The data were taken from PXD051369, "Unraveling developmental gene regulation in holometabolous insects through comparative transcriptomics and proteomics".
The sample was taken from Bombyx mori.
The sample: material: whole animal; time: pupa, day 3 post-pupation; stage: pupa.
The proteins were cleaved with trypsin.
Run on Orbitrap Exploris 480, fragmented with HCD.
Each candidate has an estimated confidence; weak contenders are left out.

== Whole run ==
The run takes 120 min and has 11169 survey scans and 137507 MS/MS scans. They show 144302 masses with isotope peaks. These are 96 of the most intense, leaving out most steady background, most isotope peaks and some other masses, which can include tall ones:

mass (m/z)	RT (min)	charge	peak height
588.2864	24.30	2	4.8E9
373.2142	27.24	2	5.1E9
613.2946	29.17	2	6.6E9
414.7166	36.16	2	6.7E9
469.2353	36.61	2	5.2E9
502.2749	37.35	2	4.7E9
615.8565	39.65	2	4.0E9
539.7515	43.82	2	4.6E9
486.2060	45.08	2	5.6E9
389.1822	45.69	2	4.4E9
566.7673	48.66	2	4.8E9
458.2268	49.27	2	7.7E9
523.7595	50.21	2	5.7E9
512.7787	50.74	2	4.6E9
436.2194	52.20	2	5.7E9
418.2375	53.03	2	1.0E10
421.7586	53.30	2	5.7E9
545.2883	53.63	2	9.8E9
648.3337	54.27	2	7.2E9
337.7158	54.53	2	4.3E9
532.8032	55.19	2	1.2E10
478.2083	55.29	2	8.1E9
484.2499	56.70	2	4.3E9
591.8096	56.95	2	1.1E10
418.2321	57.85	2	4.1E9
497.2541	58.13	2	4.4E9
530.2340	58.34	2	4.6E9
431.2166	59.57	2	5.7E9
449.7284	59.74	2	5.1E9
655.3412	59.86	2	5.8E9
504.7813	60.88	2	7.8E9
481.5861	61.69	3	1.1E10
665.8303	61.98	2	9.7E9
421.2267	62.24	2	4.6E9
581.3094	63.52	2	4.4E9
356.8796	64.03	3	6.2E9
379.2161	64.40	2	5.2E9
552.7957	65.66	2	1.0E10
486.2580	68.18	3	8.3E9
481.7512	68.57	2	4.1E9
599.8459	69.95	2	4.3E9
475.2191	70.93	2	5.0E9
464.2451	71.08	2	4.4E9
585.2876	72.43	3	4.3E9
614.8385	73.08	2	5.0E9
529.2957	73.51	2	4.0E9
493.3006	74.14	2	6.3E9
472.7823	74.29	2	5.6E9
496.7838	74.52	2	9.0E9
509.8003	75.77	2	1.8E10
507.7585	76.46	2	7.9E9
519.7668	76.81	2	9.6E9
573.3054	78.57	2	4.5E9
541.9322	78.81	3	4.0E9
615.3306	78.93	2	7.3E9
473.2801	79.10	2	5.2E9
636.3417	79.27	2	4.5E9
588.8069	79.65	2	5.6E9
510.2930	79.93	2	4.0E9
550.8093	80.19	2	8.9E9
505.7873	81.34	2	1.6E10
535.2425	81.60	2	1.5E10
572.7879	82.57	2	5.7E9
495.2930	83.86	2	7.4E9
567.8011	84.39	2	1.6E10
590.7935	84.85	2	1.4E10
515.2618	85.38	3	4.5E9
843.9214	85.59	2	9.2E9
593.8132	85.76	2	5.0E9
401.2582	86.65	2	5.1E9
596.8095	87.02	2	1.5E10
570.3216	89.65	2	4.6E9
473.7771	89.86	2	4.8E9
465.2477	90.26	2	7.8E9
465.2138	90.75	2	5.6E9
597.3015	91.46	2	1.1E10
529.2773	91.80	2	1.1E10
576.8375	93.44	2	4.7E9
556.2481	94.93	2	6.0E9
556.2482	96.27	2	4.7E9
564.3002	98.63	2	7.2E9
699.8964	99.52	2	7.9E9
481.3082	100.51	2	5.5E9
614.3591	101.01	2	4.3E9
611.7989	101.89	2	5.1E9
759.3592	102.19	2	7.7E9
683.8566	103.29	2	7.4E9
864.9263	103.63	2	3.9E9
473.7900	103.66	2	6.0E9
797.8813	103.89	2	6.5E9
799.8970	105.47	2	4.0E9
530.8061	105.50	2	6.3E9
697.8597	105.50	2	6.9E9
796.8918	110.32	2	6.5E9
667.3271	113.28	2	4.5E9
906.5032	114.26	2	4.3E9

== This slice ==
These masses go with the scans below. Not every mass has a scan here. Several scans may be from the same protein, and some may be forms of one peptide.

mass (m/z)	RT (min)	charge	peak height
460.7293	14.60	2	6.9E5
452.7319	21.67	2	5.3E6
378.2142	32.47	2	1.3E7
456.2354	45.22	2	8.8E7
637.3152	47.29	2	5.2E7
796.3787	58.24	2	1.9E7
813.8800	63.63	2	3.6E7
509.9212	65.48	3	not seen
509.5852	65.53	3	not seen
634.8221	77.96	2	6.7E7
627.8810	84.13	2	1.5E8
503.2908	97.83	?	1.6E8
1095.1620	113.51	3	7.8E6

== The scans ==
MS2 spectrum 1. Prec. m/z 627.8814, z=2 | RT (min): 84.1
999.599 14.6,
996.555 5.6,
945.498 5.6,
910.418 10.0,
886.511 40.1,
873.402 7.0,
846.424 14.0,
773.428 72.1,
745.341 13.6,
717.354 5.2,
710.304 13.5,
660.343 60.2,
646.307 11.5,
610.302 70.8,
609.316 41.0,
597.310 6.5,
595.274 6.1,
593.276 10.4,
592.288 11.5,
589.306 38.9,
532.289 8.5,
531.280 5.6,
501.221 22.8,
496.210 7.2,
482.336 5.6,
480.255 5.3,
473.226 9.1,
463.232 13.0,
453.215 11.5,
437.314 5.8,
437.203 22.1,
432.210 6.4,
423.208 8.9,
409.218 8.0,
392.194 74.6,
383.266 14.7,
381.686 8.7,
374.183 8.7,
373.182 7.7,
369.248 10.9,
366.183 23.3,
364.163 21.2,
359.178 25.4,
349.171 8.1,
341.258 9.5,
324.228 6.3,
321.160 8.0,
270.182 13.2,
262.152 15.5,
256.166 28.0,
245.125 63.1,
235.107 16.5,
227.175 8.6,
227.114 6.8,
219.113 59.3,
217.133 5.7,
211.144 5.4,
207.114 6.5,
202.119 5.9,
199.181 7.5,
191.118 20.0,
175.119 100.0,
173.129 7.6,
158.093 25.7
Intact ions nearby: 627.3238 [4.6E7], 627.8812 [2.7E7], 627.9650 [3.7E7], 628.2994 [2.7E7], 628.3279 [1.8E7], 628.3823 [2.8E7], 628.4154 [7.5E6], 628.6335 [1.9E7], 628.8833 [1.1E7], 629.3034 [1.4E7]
Match: VGVLLLAGGQATR (99%)
Protein: UDP-N-acetylglucosamine diphosphorylase (101746744, A0A089PRC4)
Interpreted peaks:
| m/z | ion |
|---|---|
| 158.093 | y1-NH3 |
| 175.119 | y1 |
| 256.166 | b3 |
| 270.182 | internal GVL |
| 341.258 | a4 |
| 369.248 | b4 |
| 383.266 | internal GVLL |
| 482.336 | b5 |
| 532.289 | y5 |
| 589.306 | y6 |
| 660.343 | y7 |
| 773.428 | y8 |
| 886.511 | y9 |
| 999.599 | y10 |

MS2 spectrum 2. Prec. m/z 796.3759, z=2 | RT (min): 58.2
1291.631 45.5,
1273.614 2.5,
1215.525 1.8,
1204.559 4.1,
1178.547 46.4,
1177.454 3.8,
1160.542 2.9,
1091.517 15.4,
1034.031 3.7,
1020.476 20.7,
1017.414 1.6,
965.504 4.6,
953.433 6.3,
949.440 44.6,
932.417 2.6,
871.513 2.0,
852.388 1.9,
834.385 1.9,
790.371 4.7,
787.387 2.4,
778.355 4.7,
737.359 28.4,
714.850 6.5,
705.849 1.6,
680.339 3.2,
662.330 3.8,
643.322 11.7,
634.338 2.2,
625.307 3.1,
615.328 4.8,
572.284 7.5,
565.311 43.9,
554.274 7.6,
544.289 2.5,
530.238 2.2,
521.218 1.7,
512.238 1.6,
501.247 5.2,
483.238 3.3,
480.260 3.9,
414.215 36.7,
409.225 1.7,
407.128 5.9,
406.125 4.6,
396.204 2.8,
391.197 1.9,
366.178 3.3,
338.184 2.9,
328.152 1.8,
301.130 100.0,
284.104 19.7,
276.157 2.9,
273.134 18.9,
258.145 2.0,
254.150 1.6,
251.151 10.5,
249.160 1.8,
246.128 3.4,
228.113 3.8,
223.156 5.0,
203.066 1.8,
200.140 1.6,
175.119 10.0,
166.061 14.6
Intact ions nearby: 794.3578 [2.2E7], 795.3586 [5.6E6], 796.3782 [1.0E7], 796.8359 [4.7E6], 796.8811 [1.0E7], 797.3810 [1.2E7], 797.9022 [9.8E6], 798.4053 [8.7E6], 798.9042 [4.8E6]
Match: YHLSAAPDGN(+0.98)GGLYR (99%)
Protein: UDP-N-acetylglucosamine diphosphorylase (101746744, A0A089PRC4)
Interpreted peaks:
| m/z | ion |
|---|---|
| 175.119 | y1 |
| 223.156 | internal HL-CO |
| 251.151 | internal HL |
| 273.134 | a2 |
| 301.130 | b2 |
| 338.184 | y2 |
| 391.197 | internal GGLY |
| 396.204 | b3-H2O |
| 414.215 | b3 |
| 483.238 | b4-H2O |
| 501.247 | b4 |
| 544.289 | a5 |
| 554.274 | b5-H2O |
| 565.311 | y5 |
| 572.284 | b5 |
| 615.328 | a6 |
| 625.307 | b6-H2O |
| 643.322 | b6 |
| 680.339 | y6 |
| 705.849 | y14-H2O++ |
| 714.850 | y14++ |
| 737.359 | y7 |
| 852.388 | y8 |
| 932.417 | y9-NH3 |
| 949.440 | y9 |
| 1020.476 | y10 |
| 1091.517 | y11 |
| 1160.542 | y12-H2O |
| 1178.547 | y12 |
| 1273.614 | y13-H2O |
| 1291.631 | y13 |

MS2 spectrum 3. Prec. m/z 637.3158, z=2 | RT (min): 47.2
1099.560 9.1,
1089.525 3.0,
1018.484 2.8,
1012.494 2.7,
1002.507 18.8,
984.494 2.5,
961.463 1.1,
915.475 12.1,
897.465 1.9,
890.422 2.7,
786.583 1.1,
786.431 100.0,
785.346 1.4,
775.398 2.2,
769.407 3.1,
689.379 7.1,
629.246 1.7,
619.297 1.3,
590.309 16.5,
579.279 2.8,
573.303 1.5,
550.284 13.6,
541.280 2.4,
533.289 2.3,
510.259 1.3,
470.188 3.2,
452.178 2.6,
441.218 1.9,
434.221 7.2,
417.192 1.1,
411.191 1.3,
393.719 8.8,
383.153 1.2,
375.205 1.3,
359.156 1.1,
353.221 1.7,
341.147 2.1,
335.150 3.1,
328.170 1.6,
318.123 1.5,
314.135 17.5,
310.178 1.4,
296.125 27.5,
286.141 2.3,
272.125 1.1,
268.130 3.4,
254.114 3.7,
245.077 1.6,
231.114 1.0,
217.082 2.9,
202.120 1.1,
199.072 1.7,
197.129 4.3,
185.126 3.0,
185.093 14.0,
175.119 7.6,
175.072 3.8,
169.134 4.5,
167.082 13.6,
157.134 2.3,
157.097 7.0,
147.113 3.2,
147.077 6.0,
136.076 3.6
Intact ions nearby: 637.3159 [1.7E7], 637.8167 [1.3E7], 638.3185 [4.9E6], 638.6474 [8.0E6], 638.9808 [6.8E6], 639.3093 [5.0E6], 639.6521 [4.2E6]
Match: SSPSEPVGVVC(+57.02)R (99%)
Protein: UDP-N-acetylglucosamine diphosphorylase (101746744, A0A089PRC4)
Interpreted peaks:
| m/z | ion |
|---|---|
| 147.077 | a2 |
| 157.097 | internal VG |
| 167.082 | internal SP-H2O |
| 169.134 | internal PV-CO |
| 175.072 | b2 |
| 175.119 | y1 |
| 185.093 | internal SP |
| 197.129 | internal PV |
| 199.072 | internal SE-H2O |
| 217.082 | internal SE |
| 254.114 | b3-H2O |
| 272.125 | b3 |
| 296.125 | internal PSE-H2O |
| 314.135 | internal PSE |
| 318.123 | y2-NH3 |
| 335.150 | y2 |
| 341.147 | b4-H2O |
| 353.221 | internal PVGV |
| 359.156 | b4 |
| 393.719 | y7++ |
| 411.191 | internal PSEP |
| 417.192 | y3-NH3 |
| 434.221 | y3 |
| 470.188 | b5-H2O |
| 510.259 | internal PSEPV |
| 533.289 | y4 |
| 541.280 | y10-H2O++ |
| 550.284 | y10++ |
| 590.309 | y5 |
| 689.379 | y6 |
| 769.407 | y7-NH3 |
| 786.431 | y7 |
| 897.465 | y8-H2O |
| 915.475 | y8 |
| 984.494 | y9-H2O |
| 1002.507 | y9 |
| 1099.560 | y10 |

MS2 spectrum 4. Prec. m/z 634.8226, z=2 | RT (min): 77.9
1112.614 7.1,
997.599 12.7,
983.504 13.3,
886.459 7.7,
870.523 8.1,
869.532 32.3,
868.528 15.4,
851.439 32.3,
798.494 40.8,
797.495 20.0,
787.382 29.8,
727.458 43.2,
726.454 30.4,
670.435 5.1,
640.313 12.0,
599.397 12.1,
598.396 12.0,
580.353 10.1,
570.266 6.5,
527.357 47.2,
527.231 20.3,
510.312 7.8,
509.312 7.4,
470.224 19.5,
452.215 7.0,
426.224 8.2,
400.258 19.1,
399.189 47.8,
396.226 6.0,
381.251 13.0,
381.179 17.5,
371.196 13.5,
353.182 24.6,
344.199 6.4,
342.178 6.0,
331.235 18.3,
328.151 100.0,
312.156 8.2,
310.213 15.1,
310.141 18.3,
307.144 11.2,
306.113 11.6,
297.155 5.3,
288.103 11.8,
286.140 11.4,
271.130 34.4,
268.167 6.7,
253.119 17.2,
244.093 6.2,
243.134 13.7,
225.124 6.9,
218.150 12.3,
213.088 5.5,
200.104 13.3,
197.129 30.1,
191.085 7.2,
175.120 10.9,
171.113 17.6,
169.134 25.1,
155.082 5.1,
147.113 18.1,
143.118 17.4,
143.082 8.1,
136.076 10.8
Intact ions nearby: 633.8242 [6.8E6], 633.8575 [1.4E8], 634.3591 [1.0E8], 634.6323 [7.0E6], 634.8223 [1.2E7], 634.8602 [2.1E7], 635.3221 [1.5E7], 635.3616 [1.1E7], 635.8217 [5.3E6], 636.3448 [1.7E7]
Match: VADPVFIGYC(+57.02)K (99%)
Protein: UDP-N-acetylglucosamine diphosphorylase (101746744, A0A089PRC4)
Interpreted peaks:
| m/z | ion |
|---|---|
| 136.076 | immonium Y |
| 143.118 | a2 |
| 147.113 | y1 |
| 171.113 | b2 |
| 286.140 | b3 |
| 307.144 | y2 |
| 527.231 | y4 |
| 640.313 | y5 |
| 787.382 | y6 |
| 886.459 | y7 |
| 983.504 | y8 |

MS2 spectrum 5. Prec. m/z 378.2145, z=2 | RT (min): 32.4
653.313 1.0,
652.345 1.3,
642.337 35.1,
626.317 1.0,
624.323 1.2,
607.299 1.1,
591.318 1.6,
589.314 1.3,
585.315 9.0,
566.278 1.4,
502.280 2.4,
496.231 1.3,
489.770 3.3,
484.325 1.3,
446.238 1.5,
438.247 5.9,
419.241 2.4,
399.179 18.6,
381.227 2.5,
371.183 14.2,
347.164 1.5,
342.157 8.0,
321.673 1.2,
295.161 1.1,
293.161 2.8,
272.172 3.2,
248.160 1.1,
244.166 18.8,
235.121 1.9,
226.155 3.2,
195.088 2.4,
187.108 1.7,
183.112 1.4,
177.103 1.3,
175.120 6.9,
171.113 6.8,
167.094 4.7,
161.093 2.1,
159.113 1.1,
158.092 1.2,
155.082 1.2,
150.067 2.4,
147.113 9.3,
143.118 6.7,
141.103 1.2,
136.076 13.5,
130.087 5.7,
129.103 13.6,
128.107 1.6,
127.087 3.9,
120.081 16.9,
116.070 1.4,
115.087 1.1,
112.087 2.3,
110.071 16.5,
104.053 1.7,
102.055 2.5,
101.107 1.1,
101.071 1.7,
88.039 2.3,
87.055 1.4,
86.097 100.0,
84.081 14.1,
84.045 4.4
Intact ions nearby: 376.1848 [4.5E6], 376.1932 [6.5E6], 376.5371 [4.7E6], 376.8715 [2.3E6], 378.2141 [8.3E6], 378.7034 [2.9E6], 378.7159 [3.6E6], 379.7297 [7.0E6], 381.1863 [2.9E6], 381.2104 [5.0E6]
Match: LGFGHPK (99%)
Protein: UDP-N-acetylglucosamine diphosphorylase (101746744, A0A089PRC4)
Interpreted peaks:
| m/z | ion |
|---|---|
| 84.081 | immonium K-NH3 |
| 86.097 | immonium L/I |
| 101.107 | immonium K |
| 110.071 | immonium H |
| 120.081 | immonium F |
| 129.103 | y1-H2O |
| 130.087 | y1-NH3 |
| 143.118 | a2 |
| 147.113 | y1 |
| 167.094 | internal GH-CO |
| 171.113 | b2 |
| 195.088 | internal GH |
| 226.155 | y2-H2O |
| 235.121 | internal HP |
| 244.166 | y2 |
| 293.161 | y5++ |
| 321.673 | y6++ |
| 342.157 | internal FGH |
| 381.227 | y3 |
| 399.179 | internal GFGH |
| 438.247 | y4 |
| 585.315 | y5 |
| 642.337 | y6 |

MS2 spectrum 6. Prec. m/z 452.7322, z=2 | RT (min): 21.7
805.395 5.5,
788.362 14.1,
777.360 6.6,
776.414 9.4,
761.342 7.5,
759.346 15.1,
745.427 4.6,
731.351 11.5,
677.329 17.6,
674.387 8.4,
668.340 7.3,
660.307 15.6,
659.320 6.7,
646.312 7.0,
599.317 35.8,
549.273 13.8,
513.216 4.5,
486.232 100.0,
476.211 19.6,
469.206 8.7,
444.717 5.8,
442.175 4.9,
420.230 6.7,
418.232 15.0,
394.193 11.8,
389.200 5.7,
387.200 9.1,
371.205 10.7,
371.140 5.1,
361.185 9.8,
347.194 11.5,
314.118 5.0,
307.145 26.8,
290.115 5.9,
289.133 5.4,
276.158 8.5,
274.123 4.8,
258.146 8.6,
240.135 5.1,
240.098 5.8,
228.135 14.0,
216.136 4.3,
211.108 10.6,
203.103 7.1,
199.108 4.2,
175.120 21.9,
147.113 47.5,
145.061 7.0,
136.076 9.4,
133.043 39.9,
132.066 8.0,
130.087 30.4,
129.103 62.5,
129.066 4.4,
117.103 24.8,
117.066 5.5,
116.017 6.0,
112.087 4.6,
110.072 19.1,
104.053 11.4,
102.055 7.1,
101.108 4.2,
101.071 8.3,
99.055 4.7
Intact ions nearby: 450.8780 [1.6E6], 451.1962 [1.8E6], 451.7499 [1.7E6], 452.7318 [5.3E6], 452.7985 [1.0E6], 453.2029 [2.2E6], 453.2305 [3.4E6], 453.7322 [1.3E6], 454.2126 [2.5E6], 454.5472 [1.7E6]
Match: VQQMAAEK (99%)
Protein: UDP-N-acetylglucosamine diphosphorylase (101746744, A0A089PRC4)
Interpreted peaks:
| m/z | ion |
|---|---|
| 101.071 | immonium Q |
| 101.108 | immonium K |
| 102.055 | immonium E |
| 104.053 | immonium M |
| 129.103 | y1-H2O |
| 130.087 | y1-NH3 |
| 147.113 | y1 |
| 211.108 | b2-NH3 |
| 228.135 | b2 |
| 258.146 | y2-H2O |
| 274.123 | internal MAA |
| 276.158 | y2 |
| 347.194 | y3 |
| 394.193 | y7-H2O++ |
| 418.232 | y4 |
| 549.273 | y5 |
| 659.320 | y6-H2O |
| 660.307 | y6-NH3 |
| 677.329 | y6 |
| 788.362 | y7-NH3 |
| 805.395 | y7 |

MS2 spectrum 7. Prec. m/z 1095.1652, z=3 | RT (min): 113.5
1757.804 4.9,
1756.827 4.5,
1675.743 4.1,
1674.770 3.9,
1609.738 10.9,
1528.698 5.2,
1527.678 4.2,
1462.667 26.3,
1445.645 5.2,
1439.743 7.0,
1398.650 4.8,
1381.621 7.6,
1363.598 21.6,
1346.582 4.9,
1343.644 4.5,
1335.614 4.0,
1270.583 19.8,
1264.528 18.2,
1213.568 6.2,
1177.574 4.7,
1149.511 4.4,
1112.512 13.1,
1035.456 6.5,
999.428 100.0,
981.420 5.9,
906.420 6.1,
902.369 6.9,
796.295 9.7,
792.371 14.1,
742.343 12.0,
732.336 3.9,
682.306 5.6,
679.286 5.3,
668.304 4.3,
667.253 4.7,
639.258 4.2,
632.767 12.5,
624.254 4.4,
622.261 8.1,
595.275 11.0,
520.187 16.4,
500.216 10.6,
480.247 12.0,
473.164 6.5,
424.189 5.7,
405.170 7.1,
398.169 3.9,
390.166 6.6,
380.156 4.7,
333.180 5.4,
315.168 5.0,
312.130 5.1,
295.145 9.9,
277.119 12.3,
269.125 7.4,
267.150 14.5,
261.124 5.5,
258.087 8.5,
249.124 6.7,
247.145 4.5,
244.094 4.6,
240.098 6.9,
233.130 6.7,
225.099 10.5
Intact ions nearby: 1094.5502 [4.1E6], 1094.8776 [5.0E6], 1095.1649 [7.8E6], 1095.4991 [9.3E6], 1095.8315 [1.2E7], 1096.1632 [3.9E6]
Match: SHSYFGLNENDVVFFEQGTLPC(+57.02)FDFEGK (99%)
Protein: UDP-N-acetylglucosamine diphosphorylase (101746744, A0A089PRC4)
Interpreted peaks:
| m/z | ion |
|---|---|
| 225.099 | b2 |
| 244.094 | internal NE |
| 247.145 | internal VF |
| 249.124 | internal FE-CO |
| 267.150 | internal FF-CO |
| 277.119 | internal FE |
| 295.145 | internal FF |
| 312.130 | b3 |
| 315.168 | y3-H2O |
| 333.180 | y3 |
| 424.189 | internal FFE |
| 473.164 | internal NEND |
| 480.247 | y4 |
| 500.216 | y8++ |
| 520.187 | internal PC(+57.02)FD |
| 595.275 | y5 |
| 622.261 | b5 |
| 624.254 | b11-NH3++ |
| 632.767 | b11++ |
| 667.253 | internal PC(+57.02)FDF |
| 679.286 | b6 |
| 682.306 | b12++ |
| 742.343 | y6 |
| 792.371 | b7 |
| 796.295 | internal PC(+57.02)FDFE |
| 902.369 | y7 |
| 906.420 | b8 |
| 981.420 | y8-H2O |
| 999.428 | y8 |
| 1035.456 | b9 |
| 1112.512 | y9 |
| 1149.511 | b10 |
| 1213.568 | y10 |
| 1264.528 | b11 |
| 1270.583 | y11 |
| 1346.582 | b12-NH3 |
| 1363.598 | b12 |
| 1381.621 | y12-NH3 |
| 1398.650 | y12 |
| 1445.645 | b13-NH3 |
| 1462.667 | b13 |
| 1527.678 | y13 |
| 1609.738 | b14 |
| 1674.770 | y14 |

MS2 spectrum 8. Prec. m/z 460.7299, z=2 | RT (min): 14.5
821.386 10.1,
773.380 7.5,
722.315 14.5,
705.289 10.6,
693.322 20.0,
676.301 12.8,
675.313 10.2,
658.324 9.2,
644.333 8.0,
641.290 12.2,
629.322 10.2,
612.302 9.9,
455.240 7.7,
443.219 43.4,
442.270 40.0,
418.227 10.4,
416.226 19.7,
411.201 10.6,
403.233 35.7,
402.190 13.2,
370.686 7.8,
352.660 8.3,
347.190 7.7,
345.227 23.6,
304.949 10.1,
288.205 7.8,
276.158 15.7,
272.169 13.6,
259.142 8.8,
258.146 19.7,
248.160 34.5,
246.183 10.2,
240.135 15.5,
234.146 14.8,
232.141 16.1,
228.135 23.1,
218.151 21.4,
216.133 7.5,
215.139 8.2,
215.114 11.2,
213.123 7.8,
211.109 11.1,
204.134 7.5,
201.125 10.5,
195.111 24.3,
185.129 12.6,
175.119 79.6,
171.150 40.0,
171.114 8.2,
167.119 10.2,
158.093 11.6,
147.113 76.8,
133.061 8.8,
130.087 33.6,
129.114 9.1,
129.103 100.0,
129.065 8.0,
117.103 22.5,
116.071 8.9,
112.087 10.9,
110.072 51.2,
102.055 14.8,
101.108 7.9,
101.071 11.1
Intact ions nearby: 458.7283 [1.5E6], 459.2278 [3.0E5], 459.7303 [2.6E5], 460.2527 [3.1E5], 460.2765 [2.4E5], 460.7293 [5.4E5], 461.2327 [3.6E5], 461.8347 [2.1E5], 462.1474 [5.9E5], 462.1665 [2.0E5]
Compared with scan 6, the neutral mass is about 16.00 Da heavier. Shared peaks include scan 6's b2, y1, y2, y3 and y4. Moved by the same mass: scan 6's y6 to 693.322, y7 to 821.386.
Match: VQQM(+15.99)AAEK (99%)
Protein: UDP-N-acetylglucosamine diphosphorylase (101746744, A0A089PRC4)
Interpreted peaks:
| m/z | ion |
|---|---|
| 101.071 | immonium Q |
| 101.108 | immonium K |
| 102.055 | immonium E |
| 129.103 | y1-H2O |
| 130.087 | y1-NH3 |
| 147.113 | y1 |
| 211.109 | b2-NH3 |
| 228.135 | b2 |
| 258.146 | y2-H2O |
| 276.158 | y2 |
| 347.190 | y3 |
| 402.190 | y7-H2O++ |
| 411.201 | y7++ |
| 418.227 | y4 |
| 629.322 | y6-CH4SO |
| 675.313 | y6-H2O |
| 676.301 | y6-NH3 |
| 693.322 | y6 |
| 821.386 | y7 |

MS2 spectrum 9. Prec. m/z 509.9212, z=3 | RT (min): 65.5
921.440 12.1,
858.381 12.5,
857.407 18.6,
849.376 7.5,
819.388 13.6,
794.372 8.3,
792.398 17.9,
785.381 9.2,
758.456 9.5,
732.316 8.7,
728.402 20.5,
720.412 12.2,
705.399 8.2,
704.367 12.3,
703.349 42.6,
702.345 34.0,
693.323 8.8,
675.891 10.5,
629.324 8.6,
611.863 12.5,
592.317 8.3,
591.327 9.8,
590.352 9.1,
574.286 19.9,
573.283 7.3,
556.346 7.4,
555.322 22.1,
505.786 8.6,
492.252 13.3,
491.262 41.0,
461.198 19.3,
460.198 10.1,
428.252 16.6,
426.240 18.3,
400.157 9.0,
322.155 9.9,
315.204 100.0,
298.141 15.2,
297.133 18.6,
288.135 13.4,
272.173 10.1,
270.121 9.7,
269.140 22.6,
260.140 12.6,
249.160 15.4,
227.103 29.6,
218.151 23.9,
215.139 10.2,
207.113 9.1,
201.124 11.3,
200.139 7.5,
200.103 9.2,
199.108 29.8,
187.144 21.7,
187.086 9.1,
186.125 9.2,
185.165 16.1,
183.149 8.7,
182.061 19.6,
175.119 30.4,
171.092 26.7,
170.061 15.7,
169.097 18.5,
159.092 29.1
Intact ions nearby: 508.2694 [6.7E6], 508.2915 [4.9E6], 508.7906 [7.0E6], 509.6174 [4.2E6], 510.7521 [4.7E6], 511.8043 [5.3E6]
Match: ITWYIM(+15.99)TSEHTK via the M+2 peak (40%)
Protein: UDP-N-acetylglucosamine diphosphorylase (101746744, A0A089PRC4), if the peptide is right
Interpreted peaks:
| m/z | ion |
|---|---|
| 159.092 | immonium W |
| 187.144 | a2 |
| 215.139 | b2 |
| 702.345 | y6 |
| 703.349 | y6 isotope |
| 785.381 | y7-CH4SO |
| 849.376 | y7 |

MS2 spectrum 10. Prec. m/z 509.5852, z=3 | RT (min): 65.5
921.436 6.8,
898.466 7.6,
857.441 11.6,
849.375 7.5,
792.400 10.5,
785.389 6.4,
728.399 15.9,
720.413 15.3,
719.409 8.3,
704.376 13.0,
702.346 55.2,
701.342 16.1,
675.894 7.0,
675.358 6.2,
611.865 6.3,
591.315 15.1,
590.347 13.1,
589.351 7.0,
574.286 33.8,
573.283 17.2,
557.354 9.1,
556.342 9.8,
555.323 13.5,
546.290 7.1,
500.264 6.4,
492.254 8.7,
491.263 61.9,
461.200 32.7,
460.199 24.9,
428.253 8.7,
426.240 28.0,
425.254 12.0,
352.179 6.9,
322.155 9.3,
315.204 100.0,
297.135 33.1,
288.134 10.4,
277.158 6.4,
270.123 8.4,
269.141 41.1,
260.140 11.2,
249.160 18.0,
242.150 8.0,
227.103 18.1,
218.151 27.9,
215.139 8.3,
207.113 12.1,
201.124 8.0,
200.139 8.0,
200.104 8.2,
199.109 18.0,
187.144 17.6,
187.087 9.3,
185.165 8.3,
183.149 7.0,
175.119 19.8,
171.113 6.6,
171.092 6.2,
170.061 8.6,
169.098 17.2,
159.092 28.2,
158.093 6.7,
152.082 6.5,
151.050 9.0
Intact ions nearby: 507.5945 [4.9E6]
Match: ITWYIM(+15.99)TSEHTK via the M+1 peak (40%)
Protein: UDP-N-acetylglucosamine diphosphorylase (101746744, A0A089PRC4), if the peptide is right
Interpreted peaks:
| m/z | ion |
|---|---|
| 159.092 | immonium W |
| 187.144 | a2 |
| 215.139 | b2 |
| 702.346 | y6 |
| 849.375 | y7 |
| 898.466 | y8-CH4SO |

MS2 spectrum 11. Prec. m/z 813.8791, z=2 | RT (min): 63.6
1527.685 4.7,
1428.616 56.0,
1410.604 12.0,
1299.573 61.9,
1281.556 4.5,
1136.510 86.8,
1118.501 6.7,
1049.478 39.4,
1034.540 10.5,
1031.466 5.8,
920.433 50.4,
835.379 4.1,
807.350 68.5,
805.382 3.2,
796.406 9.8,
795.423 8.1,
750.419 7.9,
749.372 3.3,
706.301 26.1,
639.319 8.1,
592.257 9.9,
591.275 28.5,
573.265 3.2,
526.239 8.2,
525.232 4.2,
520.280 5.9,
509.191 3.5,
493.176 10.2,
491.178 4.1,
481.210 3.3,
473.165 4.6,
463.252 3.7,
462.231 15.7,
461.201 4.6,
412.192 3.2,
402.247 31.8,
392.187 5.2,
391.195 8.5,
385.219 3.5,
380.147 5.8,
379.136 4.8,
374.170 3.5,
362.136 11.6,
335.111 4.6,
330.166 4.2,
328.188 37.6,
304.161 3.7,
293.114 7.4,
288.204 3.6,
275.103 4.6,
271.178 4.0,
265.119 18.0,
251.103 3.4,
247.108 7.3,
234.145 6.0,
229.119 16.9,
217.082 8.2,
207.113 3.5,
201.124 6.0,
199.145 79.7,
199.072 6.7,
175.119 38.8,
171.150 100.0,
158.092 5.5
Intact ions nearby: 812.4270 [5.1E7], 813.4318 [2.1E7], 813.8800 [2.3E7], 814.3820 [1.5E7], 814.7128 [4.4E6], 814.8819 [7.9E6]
Match: VVEYSELTDEASER (99%)
Protein: UDP-N-acetylglucosamine diphosphorylase (101746744, A0A089PRC4)
Interpreted peaks:
| m/z | ion |
|---|---|
| 158.092 | y1-NH3 |
| 171.150 | a2 |
| 175.119 | y1 |
| 199.072 | internal SE-H2O |
| 199.145 | b2 |
| 201.124 | internal VE-CO |
| 217.082 | internal SE |
| 229.119 | internal VE |
| 251.103 | internal YS |
| 265.119 | internal EY-CO |
| 275.103 | internal EY-H2O |
| 293.114 | internal EY |
| 304.161 | y2 |
| 328.188 | b3 |
| 330.166 | internal SEL |
| 362.136 | internal EYS-H2O |
| 374.170 | y3-NH3 |
| 380.147 | internal EYS |
| 391.195 | y3 |
| 462.231 | y4 |
| 509.191 | internal EYSE |
| 573.265 | y5-H2O |
| 591.275 | y5 |
| 706.301 | y6 |
| 807.350 | y7 |
| 920.433 | y8 |
| 1031.466 | y9-H2O |
| 1049.478 | y9 |
| 1118.501 | y10-H2O |
| 1136.510 | y10 |
| 1281.556 | y11-H2O |
| 1299.573 | y11 |
| 1410.604 | y12-H2O |
| 1428.616 | y12 |
| 1527.685 | y13 |

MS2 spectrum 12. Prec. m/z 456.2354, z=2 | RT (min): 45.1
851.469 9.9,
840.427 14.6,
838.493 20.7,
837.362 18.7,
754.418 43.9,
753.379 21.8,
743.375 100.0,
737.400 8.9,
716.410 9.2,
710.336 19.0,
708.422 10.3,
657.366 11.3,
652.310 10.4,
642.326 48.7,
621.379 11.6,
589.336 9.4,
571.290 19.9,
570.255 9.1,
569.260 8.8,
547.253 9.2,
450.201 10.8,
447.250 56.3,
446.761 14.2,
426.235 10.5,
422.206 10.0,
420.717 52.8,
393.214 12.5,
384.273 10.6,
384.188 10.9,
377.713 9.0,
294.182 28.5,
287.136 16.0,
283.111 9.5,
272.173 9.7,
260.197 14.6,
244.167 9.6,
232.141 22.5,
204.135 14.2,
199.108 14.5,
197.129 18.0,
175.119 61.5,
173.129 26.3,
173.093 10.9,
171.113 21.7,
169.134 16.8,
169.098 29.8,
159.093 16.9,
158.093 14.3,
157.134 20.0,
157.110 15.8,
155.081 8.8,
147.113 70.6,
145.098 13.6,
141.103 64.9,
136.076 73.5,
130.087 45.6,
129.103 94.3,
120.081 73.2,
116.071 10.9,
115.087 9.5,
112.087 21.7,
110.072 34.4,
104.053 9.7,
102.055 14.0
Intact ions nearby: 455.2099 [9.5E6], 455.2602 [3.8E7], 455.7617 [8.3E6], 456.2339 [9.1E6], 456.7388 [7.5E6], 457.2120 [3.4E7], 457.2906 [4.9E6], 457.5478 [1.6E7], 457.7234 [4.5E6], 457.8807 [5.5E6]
Match: APTANYFK (99%)
Protein: UDP-N-acetylglucosamine diphosphorylase (101746744, A0A089PRC4)
Interpreted peaks:
| m/z | ion |
|---|---|
| 120.081 | immonium F |
| 129.103 | y1-H2O |
| 130.087 | y1-NH3 |
| 136.076 | immonium Y |
| 141.103 | a2 |
| 145.098 | internal TA-CO |
| 147.113 | y1 |
| 155.081 | internal TA-H2O |
| 169.098 | b2 |
| 171.113 | internal PT-CO |
| 173.093 | internal TA |
| 199.108 | internal PT |
| 287.136 | internal TAN |
| 294.182 | y2 |
| 384.188 | internal PTAN |
| 420.717 | y7++ |
| 450.201 | internal TANY |
| 547.253 | internal PTANY |
| 571.290 | y4 |
| 642.326 | y5 |
| 743.375 | y6 |
| 840.427 | y7 |

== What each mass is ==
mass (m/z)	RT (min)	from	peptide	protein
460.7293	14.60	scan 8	VQQM(+15.99)AAEK	UDP-N-acetylglucosamine diphosphorylase (A0A089PRC4)
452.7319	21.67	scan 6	VQQMAAEK	UDP-N-acetylglucosamine diphosphorylase (A0A089PRC4)
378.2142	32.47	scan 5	LGFGHPK	UDP-N-acetylglucosamine diphosphorylase (A0A089PRC4)
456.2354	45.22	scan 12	APTANYFK	UDP-N-acetylglucosamine diphosphorylase (A0A089PRC4)
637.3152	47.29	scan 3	SSPSEPVGVVC(+57.02)R	UDP-N-acetylglucosamine diphosphorylase (A0A089PRC4)
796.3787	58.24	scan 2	YHLSAAPDGN(+0.98)GGLYR	UDP-N-acetylglucosamine diphosphorylase (A0A089PRC4)
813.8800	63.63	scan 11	VVEYSELTDEASER	UDP-N-acetylglucosamine diphosphorylase (A0A089PRC4)
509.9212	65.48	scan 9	ITWYIM(+15.99)TSEHTK via the M+2 peak (only a guess)	UDP-N-acetylglucosamine diphosphorylase (A0A089PRC4), if the peptide is right
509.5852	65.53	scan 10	ITWYIM(+15.99)TSEHTK via the M+1 peak (only a guess)	UDP-N-acetylglucosamine diphosphorylase (A0A089PRC4), if the peptide is right
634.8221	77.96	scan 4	VADPVFIGYC(+57.02)K	UDP-N-acetylglucosamine diphosphorylase (A0A089PRC4)
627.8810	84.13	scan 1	VGVLLLAGGQATR	UDP-N-acetylglucosamine diphosphorylase (A0A089PRC4)
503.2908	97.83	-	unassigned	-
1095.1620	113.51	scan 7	SHSYFGLNENDVVFFEQGTLPC(+57.02)FDFEGK	UDP-N-acetylglucosamine diphosphorylase (A0A089PRC4)

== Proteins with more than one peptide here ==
- Scans 1, 2, 3, 4, 5, 6, 7, 8, 11 and 12: 9 peptides of UDP-N-acetylglucosamine diphosphorylase (101746744, A0A089PRC4). These scans cover residues 101-120, 144-151, 170-205, 212-226, 257-267, 281-292 and 299-312 of its 486 residues. Scans 9 and 10 may belong here too.